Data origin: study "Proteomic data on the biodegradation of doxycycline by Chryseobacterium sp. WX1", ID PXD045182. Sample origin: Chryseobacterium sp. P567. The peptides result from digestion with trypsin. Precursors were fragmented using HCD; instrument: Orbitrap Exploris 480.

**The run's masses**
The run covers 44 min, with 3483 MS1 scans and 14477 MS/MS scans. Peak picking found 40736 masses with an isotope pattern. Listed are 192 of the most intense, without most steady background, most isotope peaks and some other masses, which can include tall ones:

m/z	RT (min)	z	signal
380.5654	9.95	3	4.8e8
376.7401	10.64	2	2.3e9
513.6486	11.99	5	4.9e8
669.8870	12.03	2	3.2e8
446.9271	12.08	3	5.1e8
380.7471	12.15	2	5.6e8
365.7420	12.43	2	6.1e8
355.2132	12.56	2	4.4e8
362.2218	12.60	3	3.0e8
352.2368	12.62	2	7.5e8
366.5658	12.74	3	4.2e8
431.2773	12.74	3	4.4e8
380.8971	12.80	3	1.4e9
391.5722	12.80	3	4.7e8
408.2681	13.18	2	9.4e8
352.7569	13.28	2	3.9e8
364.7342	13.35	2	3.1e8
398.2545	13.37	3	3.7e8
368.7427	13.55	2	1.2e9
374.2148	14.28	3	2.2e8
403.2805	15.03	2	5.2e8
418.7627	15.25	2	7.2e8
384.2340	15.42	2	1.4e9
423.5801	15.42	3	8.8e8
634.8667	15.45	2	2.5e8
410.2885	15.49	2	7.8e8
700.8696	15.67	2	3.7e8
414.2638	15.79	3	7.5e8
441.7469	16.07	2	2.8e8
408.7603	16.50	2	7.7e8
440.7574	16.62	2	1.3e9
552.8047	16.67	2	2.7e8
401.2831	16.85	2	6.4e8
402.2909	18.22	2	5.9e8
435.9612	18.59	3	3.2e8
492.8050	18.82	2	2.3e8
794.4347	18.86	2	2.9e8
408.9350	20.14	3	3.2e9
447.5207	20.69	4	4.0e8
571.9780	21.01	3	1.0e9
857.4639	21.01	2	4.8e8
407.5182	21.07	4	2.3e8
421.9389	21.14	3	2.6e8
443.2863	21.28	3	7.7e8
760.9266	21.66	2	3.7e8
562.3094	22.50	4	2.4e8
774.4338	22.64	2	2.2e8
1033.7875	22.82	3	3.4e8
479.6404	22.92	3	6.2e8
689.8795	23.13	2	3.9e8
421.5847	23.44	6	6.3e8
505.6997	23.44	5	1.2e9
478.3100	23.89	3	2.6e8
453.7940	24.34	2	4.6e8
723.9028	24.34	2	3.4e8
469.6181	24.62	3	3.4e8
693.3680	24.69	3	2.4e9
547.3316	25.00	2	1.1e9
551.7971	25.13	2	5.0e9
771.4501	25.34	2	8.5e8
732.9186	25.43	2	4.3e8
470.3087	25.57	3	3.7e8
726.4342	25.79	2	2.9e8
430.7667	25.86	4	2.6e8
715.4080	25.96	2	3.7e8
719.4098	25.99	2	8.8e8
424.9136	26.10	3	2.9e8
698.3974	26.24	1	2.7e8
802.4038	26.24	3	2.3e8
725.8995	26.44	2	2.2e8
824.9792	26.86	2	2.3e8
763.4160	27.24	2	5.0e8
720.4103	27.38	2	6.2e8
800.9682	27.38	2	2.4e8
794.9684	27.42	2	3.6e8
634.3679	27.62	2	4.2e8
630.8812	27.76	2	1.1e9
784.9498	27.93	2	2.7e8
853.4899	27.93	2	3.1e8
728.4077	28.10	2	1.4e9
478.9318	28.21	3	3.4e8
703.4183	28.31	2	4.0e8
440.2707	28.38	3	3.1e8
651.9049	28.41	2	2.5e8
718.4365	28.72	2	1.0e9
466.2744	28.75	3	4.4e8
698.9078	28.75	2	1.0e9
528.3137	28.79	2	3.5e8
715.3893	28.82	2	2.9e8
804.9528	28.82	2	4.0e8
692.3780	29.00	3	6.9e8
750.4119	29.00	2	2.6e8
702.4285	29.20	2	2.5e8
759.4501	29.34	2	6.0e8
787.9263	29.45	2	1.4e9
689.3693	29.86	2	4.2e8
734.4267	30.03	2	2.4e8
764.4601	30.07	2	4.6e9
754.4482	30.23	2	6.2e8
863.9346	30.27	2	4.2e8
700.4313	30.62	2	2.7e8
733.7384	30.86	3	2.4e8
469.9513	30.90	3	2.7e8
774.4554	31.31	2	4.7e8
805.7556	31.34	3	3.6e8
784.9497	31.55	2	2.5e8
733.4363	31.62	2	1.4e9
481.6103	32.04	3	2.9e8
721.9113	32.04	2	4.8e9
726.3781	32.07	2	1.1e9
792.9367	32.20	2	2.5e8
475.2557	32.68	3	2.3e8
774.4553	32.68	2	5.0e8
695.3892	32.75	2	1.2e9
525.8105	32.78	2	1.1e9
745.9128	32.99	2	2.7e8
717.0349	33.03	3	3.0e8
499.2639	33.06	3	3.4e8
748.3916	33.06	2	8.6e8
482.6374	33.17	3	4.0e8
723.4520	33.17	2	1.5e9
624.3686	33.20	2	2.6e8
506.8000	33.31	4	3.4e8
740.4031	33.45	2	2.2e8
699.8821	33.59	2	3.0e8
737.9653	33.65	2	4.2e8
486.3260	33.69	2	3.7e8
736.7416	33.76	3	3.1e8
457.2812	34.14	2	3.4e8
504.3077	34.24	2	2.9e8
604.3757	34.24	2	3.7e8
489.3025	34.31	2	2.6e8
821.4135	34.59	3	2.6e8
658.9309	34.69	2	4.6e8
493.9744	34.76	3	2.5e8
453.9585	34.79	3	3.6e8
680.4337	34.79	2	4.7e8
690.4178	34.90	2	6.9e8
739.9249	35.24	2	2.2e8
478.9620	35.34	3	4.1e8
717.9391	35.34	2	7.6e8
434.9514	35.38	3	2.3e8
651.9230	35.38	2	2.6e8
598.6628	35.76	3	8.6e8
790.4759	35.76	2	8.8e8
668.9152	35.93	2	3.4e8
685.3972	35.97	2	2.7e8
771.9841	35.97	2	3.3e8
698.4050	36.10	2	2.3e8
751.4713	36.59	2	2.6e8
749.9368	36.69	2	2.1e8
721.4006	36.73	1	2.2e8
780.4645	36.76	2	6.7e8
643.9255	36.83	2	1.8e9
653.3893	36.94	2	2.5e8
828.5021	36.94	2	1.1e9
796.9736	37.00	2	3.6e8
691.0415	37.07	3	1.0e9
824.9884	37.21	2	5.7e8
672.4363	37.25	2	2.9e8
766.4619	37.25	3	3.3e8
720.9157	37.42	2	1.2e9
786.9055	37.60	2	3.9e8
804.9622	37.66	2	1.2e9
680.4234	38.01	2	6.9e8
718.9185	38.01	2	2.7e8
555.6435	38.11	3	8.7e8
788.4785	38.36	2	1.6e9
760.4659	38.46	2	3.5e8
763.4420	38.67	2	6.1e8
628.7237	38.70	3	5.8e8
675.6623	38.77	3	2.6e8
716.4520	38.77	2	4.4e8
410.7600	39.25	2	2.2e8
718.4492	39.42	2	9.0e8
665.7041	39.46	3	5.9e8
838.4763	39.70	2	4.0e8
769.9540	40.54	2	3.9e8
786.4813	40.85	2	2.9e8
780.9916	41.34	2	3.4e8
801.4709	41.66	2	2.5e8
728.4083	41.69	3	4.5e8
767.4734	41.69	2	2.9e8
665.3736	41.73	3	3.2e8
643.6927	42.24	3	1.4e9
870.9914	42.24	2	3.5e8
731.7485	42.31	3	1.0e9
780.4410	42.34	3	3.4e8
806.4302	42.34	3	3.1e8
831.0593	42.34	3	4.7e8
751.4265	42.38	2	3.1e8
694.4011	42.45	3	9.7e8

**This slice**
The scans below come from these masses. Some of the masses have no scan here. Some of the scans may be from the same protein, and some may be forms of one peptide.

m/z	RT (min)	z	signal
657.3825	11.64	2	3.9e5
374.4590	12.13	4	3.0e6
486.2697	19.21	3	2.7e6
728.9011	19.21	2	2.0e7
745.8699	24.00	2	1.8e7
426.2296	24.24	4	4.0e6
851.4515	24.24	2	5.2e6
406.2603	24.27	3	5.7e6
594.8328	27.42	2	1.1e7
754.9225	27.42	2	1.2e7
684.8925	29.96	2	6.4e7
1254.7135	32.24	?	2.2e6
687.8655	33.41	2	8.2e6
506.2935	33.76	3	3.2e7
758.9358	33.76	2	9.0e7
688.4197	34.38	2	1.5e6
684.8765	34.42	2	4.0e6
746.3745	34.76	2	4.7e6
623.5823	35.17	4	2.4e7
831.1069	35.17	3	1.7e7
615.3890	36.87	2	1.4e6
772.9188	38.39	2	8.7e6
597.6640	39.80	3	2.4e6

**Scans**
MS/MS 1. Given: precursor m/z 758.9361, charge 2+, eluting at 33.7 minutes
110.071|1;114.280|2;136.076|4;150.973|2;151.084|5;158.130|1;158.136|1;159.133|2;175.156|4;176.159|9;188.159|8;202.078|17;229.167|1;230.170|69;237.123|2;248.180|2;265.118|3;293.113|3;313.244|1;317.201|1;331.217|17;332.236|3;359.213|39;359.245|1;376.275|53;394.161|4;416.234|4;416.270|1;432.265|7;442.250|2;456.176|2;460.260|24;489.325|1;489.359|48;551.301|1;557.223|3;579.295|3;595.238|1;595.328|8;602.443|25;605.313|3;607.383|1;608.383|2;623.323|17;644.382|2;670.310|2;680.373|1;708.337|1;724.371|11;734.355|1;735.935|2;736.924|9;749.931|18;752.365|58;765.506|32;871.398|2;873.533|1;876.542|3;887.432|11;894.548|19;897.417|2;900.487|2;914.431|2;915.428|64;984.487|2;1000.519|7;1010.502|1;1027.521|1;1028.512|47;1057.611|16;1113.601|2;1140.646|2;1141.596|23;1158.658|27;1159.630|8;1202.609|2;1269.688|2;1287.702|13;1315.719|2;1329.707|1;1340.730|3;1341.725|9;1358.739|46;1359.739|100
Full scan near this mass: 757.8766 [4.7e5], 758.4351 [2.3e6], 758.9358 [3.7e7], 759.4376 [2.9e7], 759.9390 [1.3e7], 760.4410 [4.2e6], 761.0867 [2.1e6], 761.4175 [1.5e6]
Ion assignments:
y1: 376.275
y2: 489.359
y3: 602.443
y4: 765.506
y5: 894.548
y6: 1057.611
y7: 1158.658
b1: 359.213
b2: 460.260
b3: 623.323
b4: 752.365
b5: 915.428
b6: 1028.512
b7: 1141.596
y1-NH3: 359.245
y5-H2O: 876.542
y7-H2O: 1140.646
b2-H2O: 442.250
b3-H2O: 605.313
b4-H2O: 734.355
b5-H2O: 897.417
b6-H2O: 1010.502
a1: 331.217
a2: 432.265
a3: 595.328
a4: 724.371
a5: 887.432
a6: 1000.519
a7: 1113.601
precursor-H2O++: 749.931
internal-TY-CO: 237.123
internal-TY: 265.118
internal-YE: 293.113
internal-TYE: 394.161
internal-YEY: 456.176
internal-TYEY: 557.223
imm Y: 136.076
intact tag: 230.170
Assignment: (+229.16)-ETYEYILK(+229.16)
Estimated confidence: secure

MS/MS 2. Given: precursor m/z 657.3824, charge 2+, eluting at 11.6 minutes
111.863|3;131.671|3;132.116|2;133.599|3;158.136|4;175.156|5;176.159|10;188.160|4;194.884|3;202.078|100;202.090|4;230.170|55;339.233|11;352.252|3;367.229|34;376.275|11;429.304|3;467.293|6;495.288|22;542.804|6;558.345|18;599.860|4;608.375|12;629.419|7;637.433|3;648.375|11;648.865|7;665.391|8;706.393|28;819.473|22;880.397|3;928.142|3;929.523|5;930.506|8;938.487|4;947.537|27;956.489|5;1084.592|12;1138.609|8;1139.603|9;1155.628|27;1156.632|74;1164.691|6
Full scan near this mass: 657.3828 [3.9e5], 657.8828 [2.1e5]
Ion assignments:
y1: 376.275
y5: 706.393
y6: 819.473
y7: 947.537
b1: 367.229
b2: 495.288
b3: 608.375
b4: 665.391
b7: 938.487
y7-H2O: 929.523
y7-NH3: 930.506
a1: 339.233
a2: 467.293
precursor-H2O++: 648.375
precursor-NH3++: 648.865
intact tag: 230.170
Assignment: (+229.16)-HQIGSGEK(+229.16)
Estimated confidence: probable

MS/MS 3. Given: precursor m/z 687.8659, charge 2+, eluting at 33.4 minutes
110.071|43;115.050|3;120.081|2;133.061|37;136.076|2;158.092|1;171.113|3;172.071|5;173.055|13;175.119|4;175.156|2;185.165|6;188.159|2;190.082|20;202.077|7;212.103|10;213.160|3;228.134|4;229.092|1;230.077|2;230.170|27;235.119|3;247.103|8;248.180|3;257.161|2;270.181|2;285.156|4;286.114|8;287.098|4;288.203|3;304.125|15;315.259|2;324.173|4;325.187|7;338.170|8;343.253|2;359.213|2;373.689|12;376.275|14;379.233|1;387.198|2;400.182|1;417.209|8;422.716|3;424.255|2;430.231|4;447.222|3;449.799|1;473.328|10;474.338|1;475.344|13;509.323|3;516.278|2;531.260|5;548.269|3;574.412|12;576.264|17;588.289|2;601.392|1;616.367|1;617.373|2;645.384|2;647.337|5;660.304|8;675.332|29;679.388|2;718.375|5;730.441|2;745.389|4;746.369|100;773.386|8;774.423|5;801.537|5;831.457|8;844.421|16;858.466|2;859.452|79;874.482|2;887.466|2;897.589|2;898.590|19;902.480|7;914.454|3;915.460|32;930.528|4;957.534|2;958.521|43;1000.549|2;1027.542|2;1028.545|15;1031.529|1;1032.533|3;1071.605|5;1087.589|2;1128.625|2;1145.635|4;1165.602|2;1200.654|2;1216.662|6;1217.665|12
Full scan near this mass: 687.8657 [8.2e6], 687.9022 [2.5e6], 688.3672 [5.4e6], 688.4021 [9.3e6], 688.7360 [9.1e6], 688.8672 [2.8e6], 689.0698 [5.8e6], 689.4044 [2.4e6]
Ion assignments:
y1: 133.061
y2: 190.082
y3: 247.103
y4: 304.125
y5: 417.209
y6: 516.278
b2: 447.222
b3: 576.264
b4: 675.332
b5: 746.369
b6: 859.452
b7: 958.521
b8: 1071.605
b9: 1128.625
y1-H2O: 115.050
y2-H2O: 172.071
y2-NH3: 173.055
y3-H2O: 229.092
y3-NH3: 230.077
y4-H2O: 286.114
y4-NH3: 287.098
y5-NH3: 400.182
a3: 548.269
a4: 647.337
a5: 718.375
a6: 831.457
a7: 930.528
internal-VA: 171.113
internal-IV-CO: 185.165
internal-IV: 213.160
internal-IGG: 228.134
internal-VIG: 270.181
internal-IGGG: 285.156
intact tag: 230.170
Assignment: (+229.16)-GC(+57.02)EVAIVIGGGN
Estimated confidence: secure

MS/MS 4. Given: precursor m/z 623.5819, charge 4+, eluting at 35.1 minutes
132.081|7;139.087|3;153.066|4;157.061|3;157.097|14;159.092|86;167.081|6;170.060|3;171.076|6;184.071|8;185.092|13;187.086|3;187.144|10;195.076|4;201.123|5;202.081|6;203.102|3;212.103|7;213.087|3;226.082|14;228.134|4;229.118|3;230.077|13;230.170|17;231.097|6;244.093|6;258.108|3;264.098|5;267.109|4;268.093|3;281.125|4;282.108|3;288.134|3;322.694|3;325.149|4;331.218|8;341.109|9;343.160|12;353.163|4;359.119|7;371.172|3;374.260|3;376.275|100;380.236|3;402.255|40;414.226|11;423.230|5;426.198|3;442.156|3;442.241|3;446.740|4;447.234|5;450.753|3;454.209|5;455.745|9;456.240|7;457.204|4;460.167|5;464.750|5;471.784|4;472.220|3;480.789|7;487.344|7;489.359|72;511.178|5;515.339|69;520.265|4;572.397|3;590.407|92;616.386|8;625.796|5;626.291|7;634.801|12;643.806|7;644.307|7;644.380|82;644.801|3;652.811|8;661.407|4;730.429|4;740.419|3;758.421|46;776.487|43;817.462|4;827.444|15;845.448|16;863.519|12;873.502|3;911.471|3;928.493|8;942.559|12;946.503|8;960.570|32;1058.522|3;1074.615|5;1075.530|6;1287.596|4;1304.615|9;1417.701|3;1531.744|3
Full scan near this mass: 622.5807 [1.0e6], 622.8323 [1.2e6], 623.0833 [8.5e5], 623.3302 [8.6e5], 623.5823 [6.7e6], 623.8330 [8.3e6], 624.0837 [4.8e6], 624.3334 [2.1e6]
Ion assignments:
y1: 376.275
y2: 489.359
y3: 590.407
y4: 776.487
y5: 863.519
y6: 960.570
y6++: 480.789
y7: 1074.615
b1: 331.218
b2: 402.255
b3: 515.339
b4: 644.380
b5: 758.421
b6: 845.448
b7: 946.503
b10: 1304.615
b11: 1417.701
b12: 1531.744
y3-H2O: 572.397
y4-NH3++: 380.236
y6-H2O: 942.559
y6-H2O++: 471.784
b5-H2O: 740.419
b6-H2O: 827.444
b7-H2O: 928.493
b8-NH3: 1058.522
b10-NH3: 1287.596
a2: 374.260
a3: 487.344
a4: 616.386
a5: 730.429
a6: 817.462
internal-PS-CO: 157.097
internal-PS-H2O: 167.081
internal-NS-H2O: 184.071
internal-PS: 185.092
internal-DL-CO: 201.123
internal-NS: 202.081
internal-TE-CO: 203.102
internal-NP: 212.103
internal-TE-H2O: 213.087
internal-EN-H2O: 226.082
internal-LN: 228.134
internal-DL: 229.118
internal-ND: 230.077
internal-TE: 231.097
internal-EN: 244.093
internal-WT: 288.134
internal-END-H2O: 341.109
internal-NDL: 343.160
internal-PSW-H2O: 353.163
internal-END: 359.119
internal-PSW: 371.172
internal-NDLN: 457.204
internal-TEND: 460.167
internal-PSWT: 472.220
imm W: 159.092
intact tag: 230.170
Assignment: (+229.16)-TALENSTENDLNPSWTIK(+229.16)
Estimated confidence: secure

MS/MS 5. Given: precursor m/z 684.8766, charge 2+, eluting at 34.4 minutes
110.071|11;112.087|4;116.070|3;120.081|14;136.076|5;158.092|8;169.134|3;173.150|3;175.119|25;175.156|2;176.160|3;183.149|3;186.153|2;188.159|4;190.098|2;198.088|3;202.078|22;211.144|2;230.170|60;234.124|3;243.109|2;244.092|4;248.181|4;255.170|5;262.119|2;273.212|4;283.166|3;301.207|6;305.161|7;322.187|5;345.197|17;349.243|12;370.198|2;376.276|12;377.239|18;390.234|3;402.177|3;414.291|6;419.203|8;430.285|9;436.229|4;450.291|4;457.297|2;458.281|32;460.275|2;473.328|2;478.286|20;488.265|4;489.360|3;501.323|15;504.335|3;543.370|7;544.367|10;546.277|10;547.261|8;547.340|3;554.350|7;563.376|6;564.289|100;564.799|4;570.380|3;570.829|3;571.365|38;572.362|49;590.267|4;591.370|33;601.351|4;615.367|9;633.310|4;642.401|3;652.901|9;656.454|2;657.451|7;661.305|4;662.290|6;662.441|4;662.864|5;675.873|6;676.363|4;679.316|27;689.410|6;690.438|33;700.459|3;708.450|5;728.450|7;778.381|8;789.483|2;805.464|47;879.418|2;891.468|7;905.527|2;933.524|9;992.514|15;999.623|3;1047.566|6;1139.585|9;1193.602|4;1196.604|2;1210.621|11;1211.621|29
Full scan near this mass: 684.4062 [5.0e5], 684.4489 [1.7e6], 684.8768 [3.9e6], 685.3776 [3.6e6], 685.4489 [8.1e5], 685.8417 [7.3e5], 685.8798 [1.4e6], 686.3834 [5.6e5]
Ion assignments:
y1: 175.119
y2: 322.187
y3: 436.229
y4: 564.289
y5: 679.316
y6: 778.381
y7: 891.468
y8: 992.514
b1: 377.239
b2: 478.286
b3: 591.370
b4: 690.438
b5: 805.464
b6: 933.524
b7: 1047.566
y1-NH3: 158.092
y2-NH3: 305.161
y3-NH3: 419.203
y4-H2O: 546.277
y4-NH3: 547.261
y5-NH3: 662.290
b2-H2O: 460.275
a1: 349.243
a2: 450.291
a3: 563.376
a4: 662.441
a6: 905.527
precursor-H2O++: 675.873
precursor-NH3++: 676.363
internal-NF-CO: 234.124
internal-QN: 243.109
internal-N(+0.98)Q: 244.092
internal-NF: 262.119
imm R-NH3: 112.087
imm F: 120.081
intact tag: 230.170
Assignment: (+229.16)-FTLVN(+0.98)QNFR
Estimated confidence: secure

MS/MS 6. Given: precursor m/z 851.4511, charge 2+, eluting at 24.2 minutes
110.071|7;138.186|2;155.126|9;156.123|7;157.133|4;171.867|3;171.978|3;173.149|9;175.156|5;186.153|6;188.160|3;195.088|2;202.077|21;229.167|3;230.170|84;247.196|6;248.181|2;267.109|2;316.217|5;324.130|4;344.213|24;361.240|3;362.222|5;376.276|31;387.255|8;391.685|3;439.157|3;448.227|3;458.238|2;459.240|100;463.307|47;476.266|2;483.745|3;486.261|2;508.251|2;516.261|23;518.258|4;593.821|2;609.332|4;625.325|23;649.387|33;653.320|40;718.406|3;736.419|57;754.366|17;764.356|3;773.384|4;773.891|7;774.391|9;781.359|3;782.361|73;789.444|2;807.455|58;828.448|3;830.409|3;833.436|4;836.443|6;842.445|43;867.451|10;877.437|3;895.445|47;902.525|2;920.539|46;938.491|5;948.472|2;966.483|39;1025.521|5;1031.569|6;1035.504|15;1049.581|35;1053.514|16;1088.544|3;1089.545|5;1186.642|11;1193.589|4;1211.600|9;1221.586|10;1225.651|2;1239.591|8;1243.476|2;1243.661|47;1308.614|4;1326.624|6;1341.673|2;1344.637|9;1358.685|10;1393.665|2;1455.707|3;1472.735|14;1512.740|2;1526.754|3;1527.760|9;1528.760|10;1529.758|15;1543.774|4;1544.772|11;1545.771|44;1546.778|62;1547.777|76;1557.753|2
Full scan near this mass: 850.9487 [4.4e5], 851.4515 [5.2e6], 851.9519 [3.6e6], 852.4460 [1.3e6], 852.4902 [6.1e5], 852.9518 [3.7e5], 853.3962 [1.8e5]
Ion assignments:
y1: 376.276
y2: 463.307
y3: 649.387
y4: 736.419
y5: 807.455
y6: 920.539
y7: 1049.581
y8: 1186.642
y8++: 593.821
y9: 1243.661
y10: 1358.685
b1: 344.213
b2: 459.240
b3: 516.261
b4: 653.320
b5: 782.361
b5++: 391.685
b6: 895.445
b6++: 448.227
b7: 966.483
b7++: 483.745
b8: 1053.514
b9: 1239.591
b10: 1326.624
y4-H2O: 718.406
y5-H2O: 789.444
y6-H2O: 902.525
y7-H2O: 1031.569
y9-H2O: 1225.651
y10-NH3: 1341.673
b5-H2O: 764.356
b6-H2O: 877.437
b7-H2O: 948.472
b8-H2O: 1035.504
b8-H2O++: 518.258
b9-H2O: 1221.586
b10-H2O: 1308.614
a1: 316.217
a4: 625.325
a5: 754.366
a6: 867.451
a7: 938.491
a8: 1025.521
a9: 1211.600
precursor-H2O++: 842.445
internal-GH: 195.088
internal-HE: 267.109
internal-GHE: 324.130
internal-DGHE: 439.157
internal-LASW: 458.238
imm H: 110.071
intact tag: 230.170
Assignment: (+229.16)-NDGHELASWSK(+229.16)
Estimated confidence: secure

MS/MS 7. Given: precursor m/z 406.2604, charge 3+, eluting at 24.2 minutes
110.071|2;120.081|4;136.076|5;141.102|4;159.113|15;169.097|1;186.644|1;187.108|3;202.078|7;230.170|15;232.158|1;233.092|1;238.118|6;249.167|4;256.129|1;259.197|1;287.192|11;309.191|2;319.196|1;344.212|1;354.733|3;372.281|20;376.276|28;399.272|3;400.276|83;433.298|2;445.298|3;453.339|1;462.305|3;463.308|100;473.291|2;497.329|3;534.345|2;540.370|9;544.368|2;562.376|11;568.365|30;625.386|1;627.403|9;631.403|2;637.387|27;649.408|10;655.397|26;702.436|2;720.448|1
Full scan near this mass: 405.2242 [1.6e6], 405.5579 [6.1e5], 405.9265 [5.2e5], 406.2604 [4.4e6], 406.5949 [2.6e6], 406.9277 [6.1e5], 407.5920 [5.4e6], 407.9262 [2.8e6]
Ion assignments:
y1: 376.276
y2: 463.308
y2++: 232.158
y3: 562.376
y4: 649.408
y5: 720.448
b1: 287.192
b2: 400.276
b3: 497.329
b4: 568.365
b5: 655.397
y2-H2O: 445.298
y3-H2O: 544.368
y4-H2O: 631.403
y5-H2O: 702.436
b5-H2O: 637.387
a1: 259.197
a2: 372.281
a4: 540.370
a5: 627.403
internal-PA-CO: 141.102
internal-SV-CO: 159.113
internal-PA: 169.097
internal-SV: 187.108
internal-PAS-H2O: 238.118
internal-PAS: 256.129
intact tag: 230.170
Assignment: (+229.16)-GIPASVSK(+229.16)
Estimated confidence: secure

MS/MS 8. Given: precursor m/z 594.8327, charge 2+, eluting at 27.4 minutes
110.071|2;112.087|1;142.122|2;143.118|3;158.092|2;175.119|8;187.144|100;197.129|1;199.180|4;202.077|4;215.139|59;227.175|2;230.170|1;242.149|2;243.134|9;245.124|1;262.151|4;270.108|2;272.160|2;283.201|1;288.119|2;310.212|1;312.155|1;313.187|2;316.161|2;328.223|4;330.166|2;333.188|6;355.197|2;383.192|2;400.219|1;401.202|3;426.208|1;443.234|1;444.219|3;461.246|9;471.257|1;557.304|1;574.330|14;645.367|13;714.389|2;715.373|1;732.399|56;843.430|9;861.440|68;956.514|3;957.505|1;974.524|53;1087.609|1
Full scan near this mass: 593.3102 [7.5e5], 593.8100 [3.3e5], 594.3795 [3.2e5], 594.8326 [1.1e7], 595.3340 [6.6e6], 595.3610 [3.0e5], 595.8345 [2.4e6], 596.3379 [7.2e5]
Ion assignments:
y1: 175.119
y2: 262.151
y3: 333.188
y4: 461.246
y5: 574.330
y6: 645.367
y7: 732.399
y8: 861.440
y9: 974.524
y10: 1087.609
b2: 215.139
b3: 328.223
y1-NH3: 158.092
y2-NH3: 245.124
y3-NH3: 316.161
y4-H2O: 443.234
y4-NH3: 444.219
y5-NH3: 557.304
y7-H2O: 714.389
y7-NH3: 715.373
y8-H2O: 843.430
y9-H2O: 956.514
y9-NH3: 957.505
b2-H2O: 197.129
b3-H2O: 310.212
a2: 187.144
internal-LI-CO: 199.180
internal-LI: 227.175
internal-LQ: 242.149
internal-IE: 243.134
internal-ESA-H2O: 270.108
internal-SAL: 272.160
internal-ESA: 288.119
internal-IES-H2O: 312.155
internal-ALQ: 313.187
internal-IES: 330.166
internal-SALQ: 400.219
internal-IESA: 401.202
imm R-NH3: 112.087
Assignment: TLIESALQASR
Estimated confidence: secure

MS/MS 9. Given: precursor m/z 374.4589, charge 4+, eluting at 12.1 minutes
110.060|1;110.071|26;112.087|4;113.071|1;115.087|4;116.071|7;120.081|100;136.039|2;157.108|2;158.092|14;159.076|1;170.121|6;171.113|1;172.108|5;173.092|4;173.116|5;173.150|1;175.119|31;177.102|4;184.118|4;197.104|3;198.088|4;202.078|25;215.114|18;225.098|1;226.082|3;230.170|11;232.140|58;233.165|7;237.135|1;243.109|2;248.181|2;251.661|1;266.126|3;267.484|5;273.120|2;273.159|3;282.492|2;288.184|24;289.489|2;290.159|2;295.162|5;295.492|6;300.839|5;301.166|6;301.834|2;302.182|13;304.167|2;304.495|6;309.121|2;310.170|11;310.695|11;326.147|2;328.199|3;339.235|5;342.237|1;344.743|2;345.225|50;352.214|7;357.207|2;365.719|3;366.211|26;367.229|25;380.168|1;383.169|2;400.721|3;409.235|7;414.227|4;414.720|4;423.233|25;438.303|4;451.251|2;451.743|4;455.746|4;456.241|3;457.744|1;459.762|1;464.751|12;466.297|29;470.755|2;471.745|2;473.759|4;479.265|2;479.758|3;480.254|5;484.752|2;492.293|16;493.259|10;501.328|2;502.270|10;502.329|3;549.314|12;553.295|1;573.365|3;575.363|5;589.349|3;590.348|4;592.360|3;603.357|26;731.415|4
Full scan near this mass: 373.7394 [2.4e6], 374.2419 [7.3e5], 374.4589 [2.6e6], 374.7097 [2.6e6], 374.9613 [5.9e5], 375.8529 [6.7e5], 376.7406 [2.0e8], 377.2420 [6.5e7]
Ion assignments:
y1: 175.119
y2: 232.140
y3: 345.225
y3++: 173.116
y4: 492.293
y5: 549.314
b1: 367.229
b1++: 184.118
b2: 466.297
b3: 603.357
b3++: 302.182
b4: 731.415
b4++: 366.211
b5++: 423.233
b5+++: 282.492
b6++: 473.759
b7++: 502.270
y1-H2O: 157.108
y1-NH3: 158.092
y2-NH3: 215.114
y3-NH3: 328.199
b4-H2O++: 357.207
b5-H2O++: 414.227
b5-NH3++: 414.720
b6-H2O++: 464.751
b7-H2O++: 493.259
a1: 339.235
a2: 438.303
a3: 575.363
internal-TG: 159.076
internal-IG: 171.113
internal-VH: 237.135
internal-QN: 243.109
internal-HQ: 266.126
internal-NTG: 273.120
internal-HQN: 380.168
imm H: 110.071
imm R-NH3: 112.087
imm F: 120.081
intact tag: 230.170
Assignment: (+229.16)-HVHQNTGFIGR
Estimated confidence: secure

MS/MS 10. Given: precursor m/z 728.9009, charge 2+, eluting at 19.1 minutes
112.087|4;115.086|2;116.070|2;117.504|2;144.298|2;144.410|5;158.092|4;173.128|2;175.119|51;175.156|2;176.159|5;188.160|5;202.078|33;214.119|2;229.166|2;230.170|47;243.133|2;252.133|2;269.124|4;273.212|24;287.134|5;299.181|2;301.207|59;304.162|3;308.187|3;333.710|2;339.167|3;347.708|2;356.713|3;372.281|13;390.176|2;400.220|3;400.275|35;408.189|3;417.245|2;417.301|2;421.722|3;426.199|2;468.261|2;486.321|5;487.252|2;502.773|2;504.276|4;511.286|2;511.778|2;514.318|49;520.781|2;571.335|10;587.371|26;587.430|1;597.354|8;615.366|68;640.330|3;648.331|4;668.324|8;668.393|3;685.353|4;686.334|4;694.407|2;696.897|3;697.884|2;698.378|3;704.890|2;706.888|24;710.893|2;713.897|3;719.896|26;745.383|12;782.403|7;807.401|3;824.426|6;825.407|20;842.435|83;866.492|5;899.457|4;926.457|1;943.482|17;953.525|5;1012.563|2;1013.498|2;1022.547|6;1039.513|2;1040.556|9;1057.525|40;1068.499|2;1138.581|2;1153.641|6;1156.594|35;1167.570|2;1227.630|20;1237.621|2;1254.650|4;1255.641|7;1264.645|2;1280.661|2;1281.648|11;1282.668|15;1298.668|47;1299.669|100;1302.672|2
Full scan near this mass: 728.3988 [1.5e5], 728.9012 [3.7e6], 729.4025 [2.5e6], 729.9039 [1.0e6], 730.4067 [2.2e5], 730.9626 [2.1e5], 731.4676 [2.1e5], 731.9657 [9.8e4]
Ion assignments:
y1: 175.119
y2: 304.162
y3: 417.245
y4: 504.276
y6: 648.331
y7: 745.383
y8: 842.435
y8++: 421.722
y9: 943.482
y10: 1057.525
y11: 1156.594
b1: 301.207
b2: 400.275
b3: 514.318
b4: 615.366
b7: 866.492
b8: 953.525
b9: 1040.556
b10: 1153.641
y1-NH3: 158.092
y2-NH3: 287.134
y3-NH3: 400.220
y4-NH3: 487.252
y8-H2O: 824.426
y8-NH3: 825.407
y9-NH3: 926.457
y10-H2O: 1039.513
y11-H2O: 1138.581
b4-H2O: 597.354
b5-H2O: 694.407
b9-H2O: 1022.547
a1: 273.212
a2: 372.281
a3: 486.321
a4: 587.371
a9: 1012.563
precursor-H2O++: 719.896
internal-VN: 214.119
internal-LE: 243.133
internal-PPG: 252.133
internal-PPGS: 339.167
internal-PPGSS: 426.199
imm R-NH3: 112.087
intact tag: 230.170
Assignment: (+229.16)-AVNTPPGSSLER
Estimated confidence: secure

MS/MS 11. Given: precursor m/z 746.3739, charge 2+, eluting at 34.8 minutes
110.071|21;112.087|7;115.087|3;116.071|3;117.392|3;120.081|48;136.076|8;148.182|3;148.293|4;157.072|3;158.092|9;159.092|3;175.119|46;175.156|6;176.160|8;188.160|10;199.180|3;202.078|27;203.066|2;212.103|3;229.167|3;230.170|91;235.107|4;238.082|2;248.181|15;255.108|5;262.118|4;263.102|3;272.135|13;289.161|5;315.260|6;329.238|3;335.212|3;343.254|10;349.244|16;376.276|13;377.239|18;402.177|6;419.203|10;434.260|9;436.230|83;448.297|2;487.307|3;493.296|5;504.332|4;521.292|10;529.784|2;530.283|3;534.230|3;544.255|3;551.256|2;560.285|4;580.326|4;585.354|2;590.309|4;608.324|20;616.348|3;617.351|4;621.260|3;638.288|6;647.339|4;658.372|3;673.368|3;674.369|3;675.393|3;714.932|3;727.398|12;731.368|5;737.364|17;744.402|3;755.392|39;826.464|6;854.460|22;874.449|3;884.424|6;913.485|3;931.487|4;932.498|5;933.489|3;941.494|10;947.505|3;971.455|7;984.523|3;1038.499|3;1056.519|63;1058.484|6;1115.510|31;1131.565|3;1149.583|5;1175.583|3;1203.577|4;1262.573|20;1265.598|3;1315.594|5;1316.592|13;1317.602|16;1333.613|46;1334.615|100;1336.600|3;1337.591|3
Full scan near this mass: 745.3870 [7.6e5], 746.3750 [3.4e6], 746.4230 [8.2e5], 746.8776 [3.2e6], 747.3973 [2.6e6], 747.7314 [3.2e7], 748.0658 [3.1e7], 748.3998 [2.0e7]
Ion assignments:
y1: 175.119
y2: 289.161
y3: 436.230
y4: 551.256
y5: 638.288
y7: 884.424
y8: 971.455
y9: 1058.484
y10: 1115.510
b1: 377.239
b2: 434.260
b3: 521.292
b4: 608.324
b5: 755.392
b6: 854.460
b7: 941.494
b8: 1056.519
b9: 1203.577
y1-NH3: 158.092
y2-NH3: 272.135
y3-NH3: 419.203
y4-NH3: 534.230
y5-NH3: 621.260
b4-H2O: 590.309
b8-H2O: 1038.499
a1: 349.244
a3: 493.296
a4: 580.326
a5: 727.398
a6: 826.464
internal-SD: 203.066
internal-SF: 235.107
internal-FN: 262.118
internal-DF: 263.102
imm R-NH3: 112.087
imm F: 120.081
intact tag: 230.170
Assignment: (+229.16)-FGSSFVSDFNR
Estimated confidence: secure

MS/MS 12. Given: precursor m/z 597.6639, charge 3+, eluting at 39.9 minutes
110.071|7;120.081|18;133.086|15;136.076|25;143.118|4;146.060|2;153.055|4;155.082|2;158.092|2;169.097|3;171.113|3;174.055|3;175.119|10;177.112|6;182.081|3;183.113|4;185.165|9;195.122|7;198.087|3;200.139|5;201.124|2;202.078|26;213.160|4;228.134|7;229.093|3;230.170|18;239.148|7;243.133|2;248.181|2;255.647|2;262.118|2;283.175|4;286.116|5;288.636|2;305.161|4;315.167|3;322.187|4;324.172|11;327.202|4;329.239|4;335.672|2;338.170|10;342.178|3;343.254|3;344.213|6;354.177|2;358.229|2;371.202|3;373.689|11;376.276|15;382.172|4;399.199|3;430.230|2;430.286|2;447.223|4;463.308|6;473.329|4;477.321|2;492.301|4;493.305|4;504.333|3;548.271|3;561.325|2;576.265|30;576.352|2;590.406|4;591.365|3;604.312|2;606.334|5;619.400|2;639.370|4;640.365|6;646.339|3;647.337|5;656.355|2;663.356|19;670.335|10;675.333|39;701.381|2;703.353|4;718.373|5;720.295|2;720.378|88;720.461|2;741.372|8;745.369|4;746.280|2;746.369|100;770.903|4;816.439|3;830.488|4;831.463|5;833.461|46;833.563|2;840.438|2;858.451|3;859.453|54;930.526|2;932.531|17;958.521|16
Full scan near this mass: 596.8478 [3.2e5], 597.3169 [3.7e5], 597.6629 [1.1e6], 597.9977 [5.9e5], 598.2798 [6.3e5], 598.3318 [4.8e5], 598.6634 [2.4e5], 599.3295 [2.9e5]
Compared with scan 3, this peptide measures about 416.25 Da heavier. Shared peaks include that scan's b2, b3, b4, b5, b6 and b7. Shifted by that mass: that scan's y2 to 606.334 (y5 here), y3 to 663.356 (y6 here), y4 to 720.378 (y7 here), y5 to 833.461 (y8 here), y6 to 932.531 (y9 here).
Ion assignments:
y1: 175.119
y2: 322.187
y5: 606.334
y6: 663.356
y7: 720.378
y8: 833.461
y9: 932.531
b2: 447.223
b3: 576.265
b4: 675.333
b5: 746.369
b6: 859.453
b7: 958.521
y1-NH3: 158.092
y2-NH3: 305.161
y7-NH3: 703.353
y8-NH3: 816.439
a3: 548.271
a4: 647.337
a5: 718.373
a6: 831.463
a7: 930.526
internal-VA-CO: 143.118
internal-VA: 171.113
internal-IV-CO: 185.165
internal-NI-CO: 200.139
internal-IV: 213.160
internal-NI: 228.134
internal-GGN: 229.093
internal-GGGN: 286.116
internal-VIGG: 327.202
internal-GGNI: 342.178
imm F: 120.081
intact tag: 230.170
Assignment: (+229.16)-GC(+57.02)EVAIVIGGGNIFR
Estimated confidence: secure

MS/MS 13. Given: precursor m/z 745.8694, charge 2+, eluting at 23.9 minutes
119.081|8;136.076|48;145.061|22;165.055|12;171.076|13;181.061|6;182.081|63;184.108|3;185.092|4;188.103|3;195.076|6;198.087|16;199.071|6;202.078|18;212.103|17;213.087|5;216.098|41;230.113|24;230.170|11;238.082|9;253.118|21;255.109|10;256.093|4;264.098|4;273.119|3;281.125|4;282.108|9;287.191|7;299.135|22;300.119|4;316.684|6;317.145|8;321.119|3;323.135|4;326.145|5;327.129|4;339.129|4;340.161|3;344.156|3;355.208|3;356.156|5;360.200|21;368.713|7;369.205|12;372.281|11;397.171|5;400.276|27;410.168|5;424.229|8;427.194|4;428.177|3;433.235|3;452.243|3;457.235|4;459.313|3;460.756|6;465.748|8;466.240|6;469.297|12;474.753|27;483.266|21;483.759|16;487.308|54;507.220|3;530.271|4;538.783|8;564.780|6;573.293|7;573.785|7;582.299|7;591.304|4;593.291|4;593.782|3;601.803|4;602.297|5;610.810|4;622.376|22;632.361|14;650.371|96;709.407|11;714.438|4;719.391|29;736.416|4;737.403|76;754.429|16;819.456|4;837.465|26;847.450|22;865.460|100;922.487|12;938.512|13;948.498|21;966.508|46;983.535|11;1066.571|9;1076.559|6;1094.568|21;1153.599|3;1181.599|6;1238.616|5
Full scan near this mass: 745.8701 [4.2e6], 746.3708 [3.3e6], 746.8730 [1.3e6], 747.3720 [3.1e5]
Ion assignments:
y1: 182.081
y2: 253.118
y4: 397.171
b1: 287.191
b2: 400.276
b3: 487.308
b4: 650.371
b5: 737.403
b6: 865.460
b7: 966.508
b8: 1094.568
b9: 1181.599
b10: 1238.616
y5-H2O: 507.220
b3-H2O: 469.297
b4-H2O: 632.361
b5-H2O: 719.391
b6-H2O: 847.450
b7-H2O: 948.498
b8-H2O: 1076.559
a2: 372.281
a3: 459.313
a4: 622.376
a5: 709.407
a6: 837.465
a7: 938.512
a8: 1066.571
a9: 1153.599
internal-SG: 145.061
internal-SQ-CO: 188.103
internal-SQ-H2O: 198.087
internal-QT-H2O: 212.103
internal-SQ: 216.098
internal-QT: 230.113
internal-QSG-H2O: 255.109
internal-QSG: 273.119
internal-SQT-H2O: 299.135
internal-SQT: 317.145
internal-QSGA: 344.156
imm Y: 136.076
intact tag: 230.170
Assignment: (+229.16)-GISYSQTQSGAY
Estimated confidence: secure

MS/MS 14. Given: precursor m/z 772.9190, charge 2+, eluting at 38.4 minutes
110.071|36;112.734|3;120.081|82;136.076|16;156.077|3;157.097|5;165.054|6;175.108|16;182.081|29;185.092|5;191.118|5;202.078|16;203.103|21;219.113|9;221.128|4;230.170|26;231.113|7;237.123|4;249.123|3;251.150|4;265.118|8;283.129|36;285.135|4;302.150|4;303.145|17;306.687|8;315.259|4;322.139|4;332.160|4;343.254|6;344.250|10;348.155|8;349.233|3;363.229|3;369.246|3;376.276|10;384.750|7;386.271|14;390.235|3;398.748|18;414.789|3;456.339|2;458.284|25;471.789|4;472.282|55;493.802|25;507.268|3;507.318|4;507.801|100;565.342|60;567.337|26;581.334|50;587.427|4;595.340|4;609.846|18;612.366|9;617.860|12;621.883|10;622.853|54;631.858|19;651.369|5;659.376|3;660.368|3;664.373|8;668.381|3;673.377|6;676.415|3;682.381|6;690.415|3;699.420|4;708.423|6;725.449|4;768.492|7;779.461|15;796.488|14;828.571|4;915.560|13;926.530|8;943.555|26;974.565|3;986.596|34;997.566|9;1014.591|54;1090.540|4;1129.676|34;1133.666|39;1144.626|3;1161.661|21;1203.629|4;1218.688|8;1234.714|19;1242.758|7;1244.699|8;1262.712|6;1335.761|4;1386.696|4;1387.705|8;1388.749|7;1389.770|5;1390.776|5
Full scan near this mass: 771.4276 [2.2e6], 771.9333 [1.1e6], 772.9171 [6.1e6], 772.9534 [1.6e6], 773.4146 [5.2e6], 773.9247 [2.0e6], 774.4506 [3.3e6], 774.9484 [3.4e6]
Ion assignments:
y1: 182.081
y2: 283.129
b1: 386.271
b3: 612.366
b4: 725.449
b5: 796.488
b5++: 398.748
b6: 943.555
b6++: 472.282
b7: 1014.591
b7++: 507.801
b8: 1161.661
b8++: 581.334
b9: 1262.712
b9++: 631.858
b10++: 682.381
y2-H2O: 265.118
b3-NH3: 595.340
b4-NH3: 708.423
b5-NH3: 779.461
b5-NH3++: 390.235
b6-NH3: 926.530
b7-NH3: 997.566
b8-NH3: 1144.626
b9-H2O: 1244.699
b9-H2O++: 622.853
b10-H2O++: 673.377
a5: 768.492
a6: 915.560
a7: 986.596
a8: 1133.666
a9: 1234.714
internal-TT-CO: 175.108
internal-TT-H2O: 185.092
internal-AF-CO: 191.118
internal-TT: 203.103
internal-AF: 219.113
internal-FT-CO: 221.128
internal-FT-H2O: 231.113
internal-FT: 249.123
imm F: 120.081
imm Y: 136.076
intact tag: 230.170
Assignment: (+229.16)-RPEIAFAFTTY
Estimated confidence: secure

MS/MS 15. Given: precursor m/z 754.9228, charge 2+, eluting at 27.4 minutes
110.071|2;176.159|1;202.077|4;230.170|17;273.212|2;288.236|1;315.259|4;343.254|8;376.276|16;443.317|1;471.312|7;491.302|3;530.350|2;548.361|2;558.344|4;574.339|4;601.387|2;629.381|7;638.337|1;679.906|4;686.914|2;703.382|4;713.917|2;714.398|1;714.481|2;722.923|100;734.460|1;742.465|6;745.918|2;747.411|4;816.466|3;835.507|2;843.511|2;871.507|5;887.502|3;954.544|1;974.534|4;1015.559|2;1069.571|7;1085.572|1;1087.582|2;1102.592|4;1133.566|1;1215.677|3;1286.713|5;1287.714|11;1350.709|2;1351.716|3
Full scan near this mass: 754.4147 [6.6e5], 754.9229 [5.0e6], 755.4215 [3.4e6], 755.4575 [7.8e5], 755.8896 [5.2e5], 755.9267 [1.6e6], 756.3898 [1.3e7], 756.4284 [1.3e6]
Ion assignments:
y1: 376.276
y2: 491.302
y3: 638.337
b1: 343.254
b2: 471.312
b3: 558.344
b4: 629.381
b5: 742.465
b6: 871.507
b8: 1133.566
y3-CH4SO: 574.339
y4-CH4SO: 703.382
y5-CH4SO: 816.466
y6-CH4SO: 887.502
y7-CH4SO: 974.534
y8-CH4SO: 1102.592
b7-CH4SO: 954.544
b8-CH4SO: 1069.571
a1: 315.259
a2: 443.317
a3: 530.350
a4: 601.387
a6: 843.511
precursor-CH4SO++: 722.923
precursor-H2O++: 745.918
intact tag: 230.170
Assignment: (+229.16)-LQSAIEM(+15.99)DK(+229.16)
Estimated confidence: secure

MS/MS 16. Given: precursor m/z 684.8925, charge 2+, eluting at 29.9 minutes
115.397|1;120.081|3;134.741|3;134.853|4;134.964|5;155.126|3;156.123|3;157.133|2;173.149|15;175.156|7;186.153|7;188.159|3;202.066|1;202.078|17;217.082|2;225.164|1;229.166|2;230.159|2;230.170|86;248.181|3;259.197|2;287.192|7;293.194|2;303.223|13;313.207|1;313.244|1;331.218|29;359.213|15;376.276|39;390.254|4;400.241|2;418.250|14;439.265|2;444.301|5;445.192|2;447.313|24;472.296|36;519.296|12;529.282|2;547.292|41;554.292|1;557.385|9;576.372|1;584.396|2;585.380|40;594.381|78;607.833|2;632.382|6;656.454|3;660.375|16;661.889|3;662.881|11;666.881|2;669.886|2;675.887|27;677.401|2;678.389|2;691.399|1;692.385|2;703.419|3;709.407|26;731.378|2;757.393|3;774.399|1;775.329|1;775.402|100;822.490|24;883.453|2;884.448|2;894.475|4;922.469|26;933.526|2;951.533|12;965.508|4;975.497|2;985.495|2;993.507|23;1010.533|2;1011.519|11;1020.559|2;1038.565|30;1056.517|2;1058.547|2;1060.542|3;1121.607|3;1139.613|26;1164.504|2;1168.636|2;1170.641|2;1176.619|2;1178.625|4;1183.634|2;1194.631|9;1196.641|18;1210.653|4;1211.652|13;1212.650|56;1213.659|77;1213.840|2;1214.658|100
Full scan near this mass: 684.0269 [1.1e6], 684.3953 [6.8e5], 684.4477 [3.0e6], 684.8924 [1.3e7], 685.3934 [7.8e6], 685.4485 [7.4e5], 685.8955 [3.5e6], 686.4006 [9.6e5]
Ion assignments:
y1: 376.276
y2: 447.313
y3: 594.381
y4: 709.407
y5: 822.490
y6: 951.533
y7: 1038.565
b1: 331.218
b2: 418.250
b3: 547.292
b4: 660.375
b5: 775.402
b6: 922.469
b7: 993.507
y3-H2O: 576.372
y4-H2O: 691.399
y4-NH3: 692.385
y6-H2O: 933.526
y7-H2O: 1020.559
b2-H2O: 400.241
b3-H2O: 529.282
b5-H2O: 757.393
b7-H2O: 975.497
a1: 303.223
a2: 390.254
a3: 519.296
a4: 632.382
a6: 894.475
a7: 965.508
precursor-H2O++: 675.887
internal-SE: 217.082
internal-SELD: 445.192
imm F: 120.081
intact tag: 230.170
Assignment: (+229.16)-TSELDFAK(+229.16)
Estimated confidence: secure

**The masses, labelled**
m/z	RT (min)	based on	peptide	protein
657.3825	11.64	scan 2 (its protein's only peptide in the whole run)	(+229.16)-HQIGSGEK(+229.16)	MBL fold metallo-hydrolase (A0ABN7CHX4) (rests on one peptide)
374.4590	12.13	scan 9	(+229.16)-HVHQNTGFIGR	Dihydrofolate synthase/folylpolyglutamate synthase (A0A411DRZ6)
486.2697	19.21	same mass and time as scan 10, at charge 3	(+229.16)-AVNTPPGSSLER	Efflux RND transporter permease subunit (A0A411DK92)
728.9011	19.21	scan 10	(+229.16)-AVNTPPGSSLER	Efflux RND transporter permease subunit (A0A411DK92)
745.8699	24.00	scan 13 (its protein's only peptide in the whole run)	(+229.16)-GISYSQTQSGAY	Bifunctional nuclease family protein (A0AAD1DTR3) (rests on one peptide)
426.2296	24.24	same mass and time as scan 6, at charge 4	(+229.16)-NDGHELASWSK(+229.16)	Damage-inducible protein DinB (A0A411DS84)
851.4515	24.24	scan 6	(+229.16)-NDGHELASWSK(+229.16)	Damage-inducible protein DinB (A0A411DS84)
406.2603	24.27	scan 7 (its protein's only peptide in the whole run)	(+229.16)-GIPASVSK(+229.16)	beta-N-acetylhexosaminidase (A0AAD1DW46) (rests on one peptide)
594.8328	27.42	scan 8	TLIESALQASR	Efflux RND transporter permease subunit (A0A411DK92)
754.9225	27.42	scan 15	(+229.16)-LQSAIEM(+15.99)DK(+229.16)	pyrH
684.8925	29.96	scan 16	(+229.16)-TSELDFAK(+229.16)	Damage-inducible protein DinB (A0A411DS84)
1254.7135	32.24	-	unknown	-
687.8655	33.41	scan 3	(+229.16)-GC(+57.02)EVAIVIGGGN	pyrH
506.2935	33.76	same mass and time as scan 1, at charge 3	(+229.16)-ETYEYILK(+229.16)	Efflux RND transporter permease subunit (A0A411DK92)
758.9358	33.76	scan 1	(+229.16)-ETYEYILK(+229.16)	Efflux RND transporter permease subunit (A0A411DK92)
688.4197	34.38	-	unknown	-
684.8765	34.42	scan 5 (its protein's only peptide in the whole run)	(+229.16)-FTLVN(+0.98)QNFR	rsmH (rests on one peptide)
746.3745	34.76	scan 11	(+229.16)-FGSSFVSDFNR	Efflux RND transporter permease subunit (A0A411DK92)
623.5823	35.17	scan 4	(+229.16)-TALENSTENDLNPSWTIK(+229.16)	Damage-inducible protein DinB (A0A411DS84)
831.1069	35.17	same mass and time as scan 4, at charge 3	(+229.16)-TALENSTENDLNPSWTIK(+229.16)	Damage-inducible protein DinB (A0A411DS84)
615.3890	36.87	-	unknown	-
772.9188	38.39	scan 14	(+229.16)-RPEIAFAFTTY	Efflux RND transporter permease subunit (A0A411DK92)
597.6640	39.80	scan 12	(+229.16)-GC(+57.02)EVAIVIGGGNIFR	pyrH

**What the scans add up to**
- Scans 1, 8, 10, 11 and 14: 5 peptides of Efflux RND transporter permease subunit (EU348_06050, A0A411DK92, Chryseobacterium indologenes). These scans cover residues 227-234, 579-590, 712-722, 756-766 and 961-971 of its 1060 residues.
- Scans 3, 12 and 15: 3 peptides of Uridylate kinase (pyrH, A0A411DTJ0, Chryseobacterium indologenes). These scans cover residues 42-56 and 98-106 of its 235 residues.
- Scans 4, 6 and 16: 3 peptides of Damage-inducible protein DinB (EU348_19345, A0A411DS84, Chryseobacterium indologenes). These scans cover residues 61-68 and 95-123 of its 165 residues.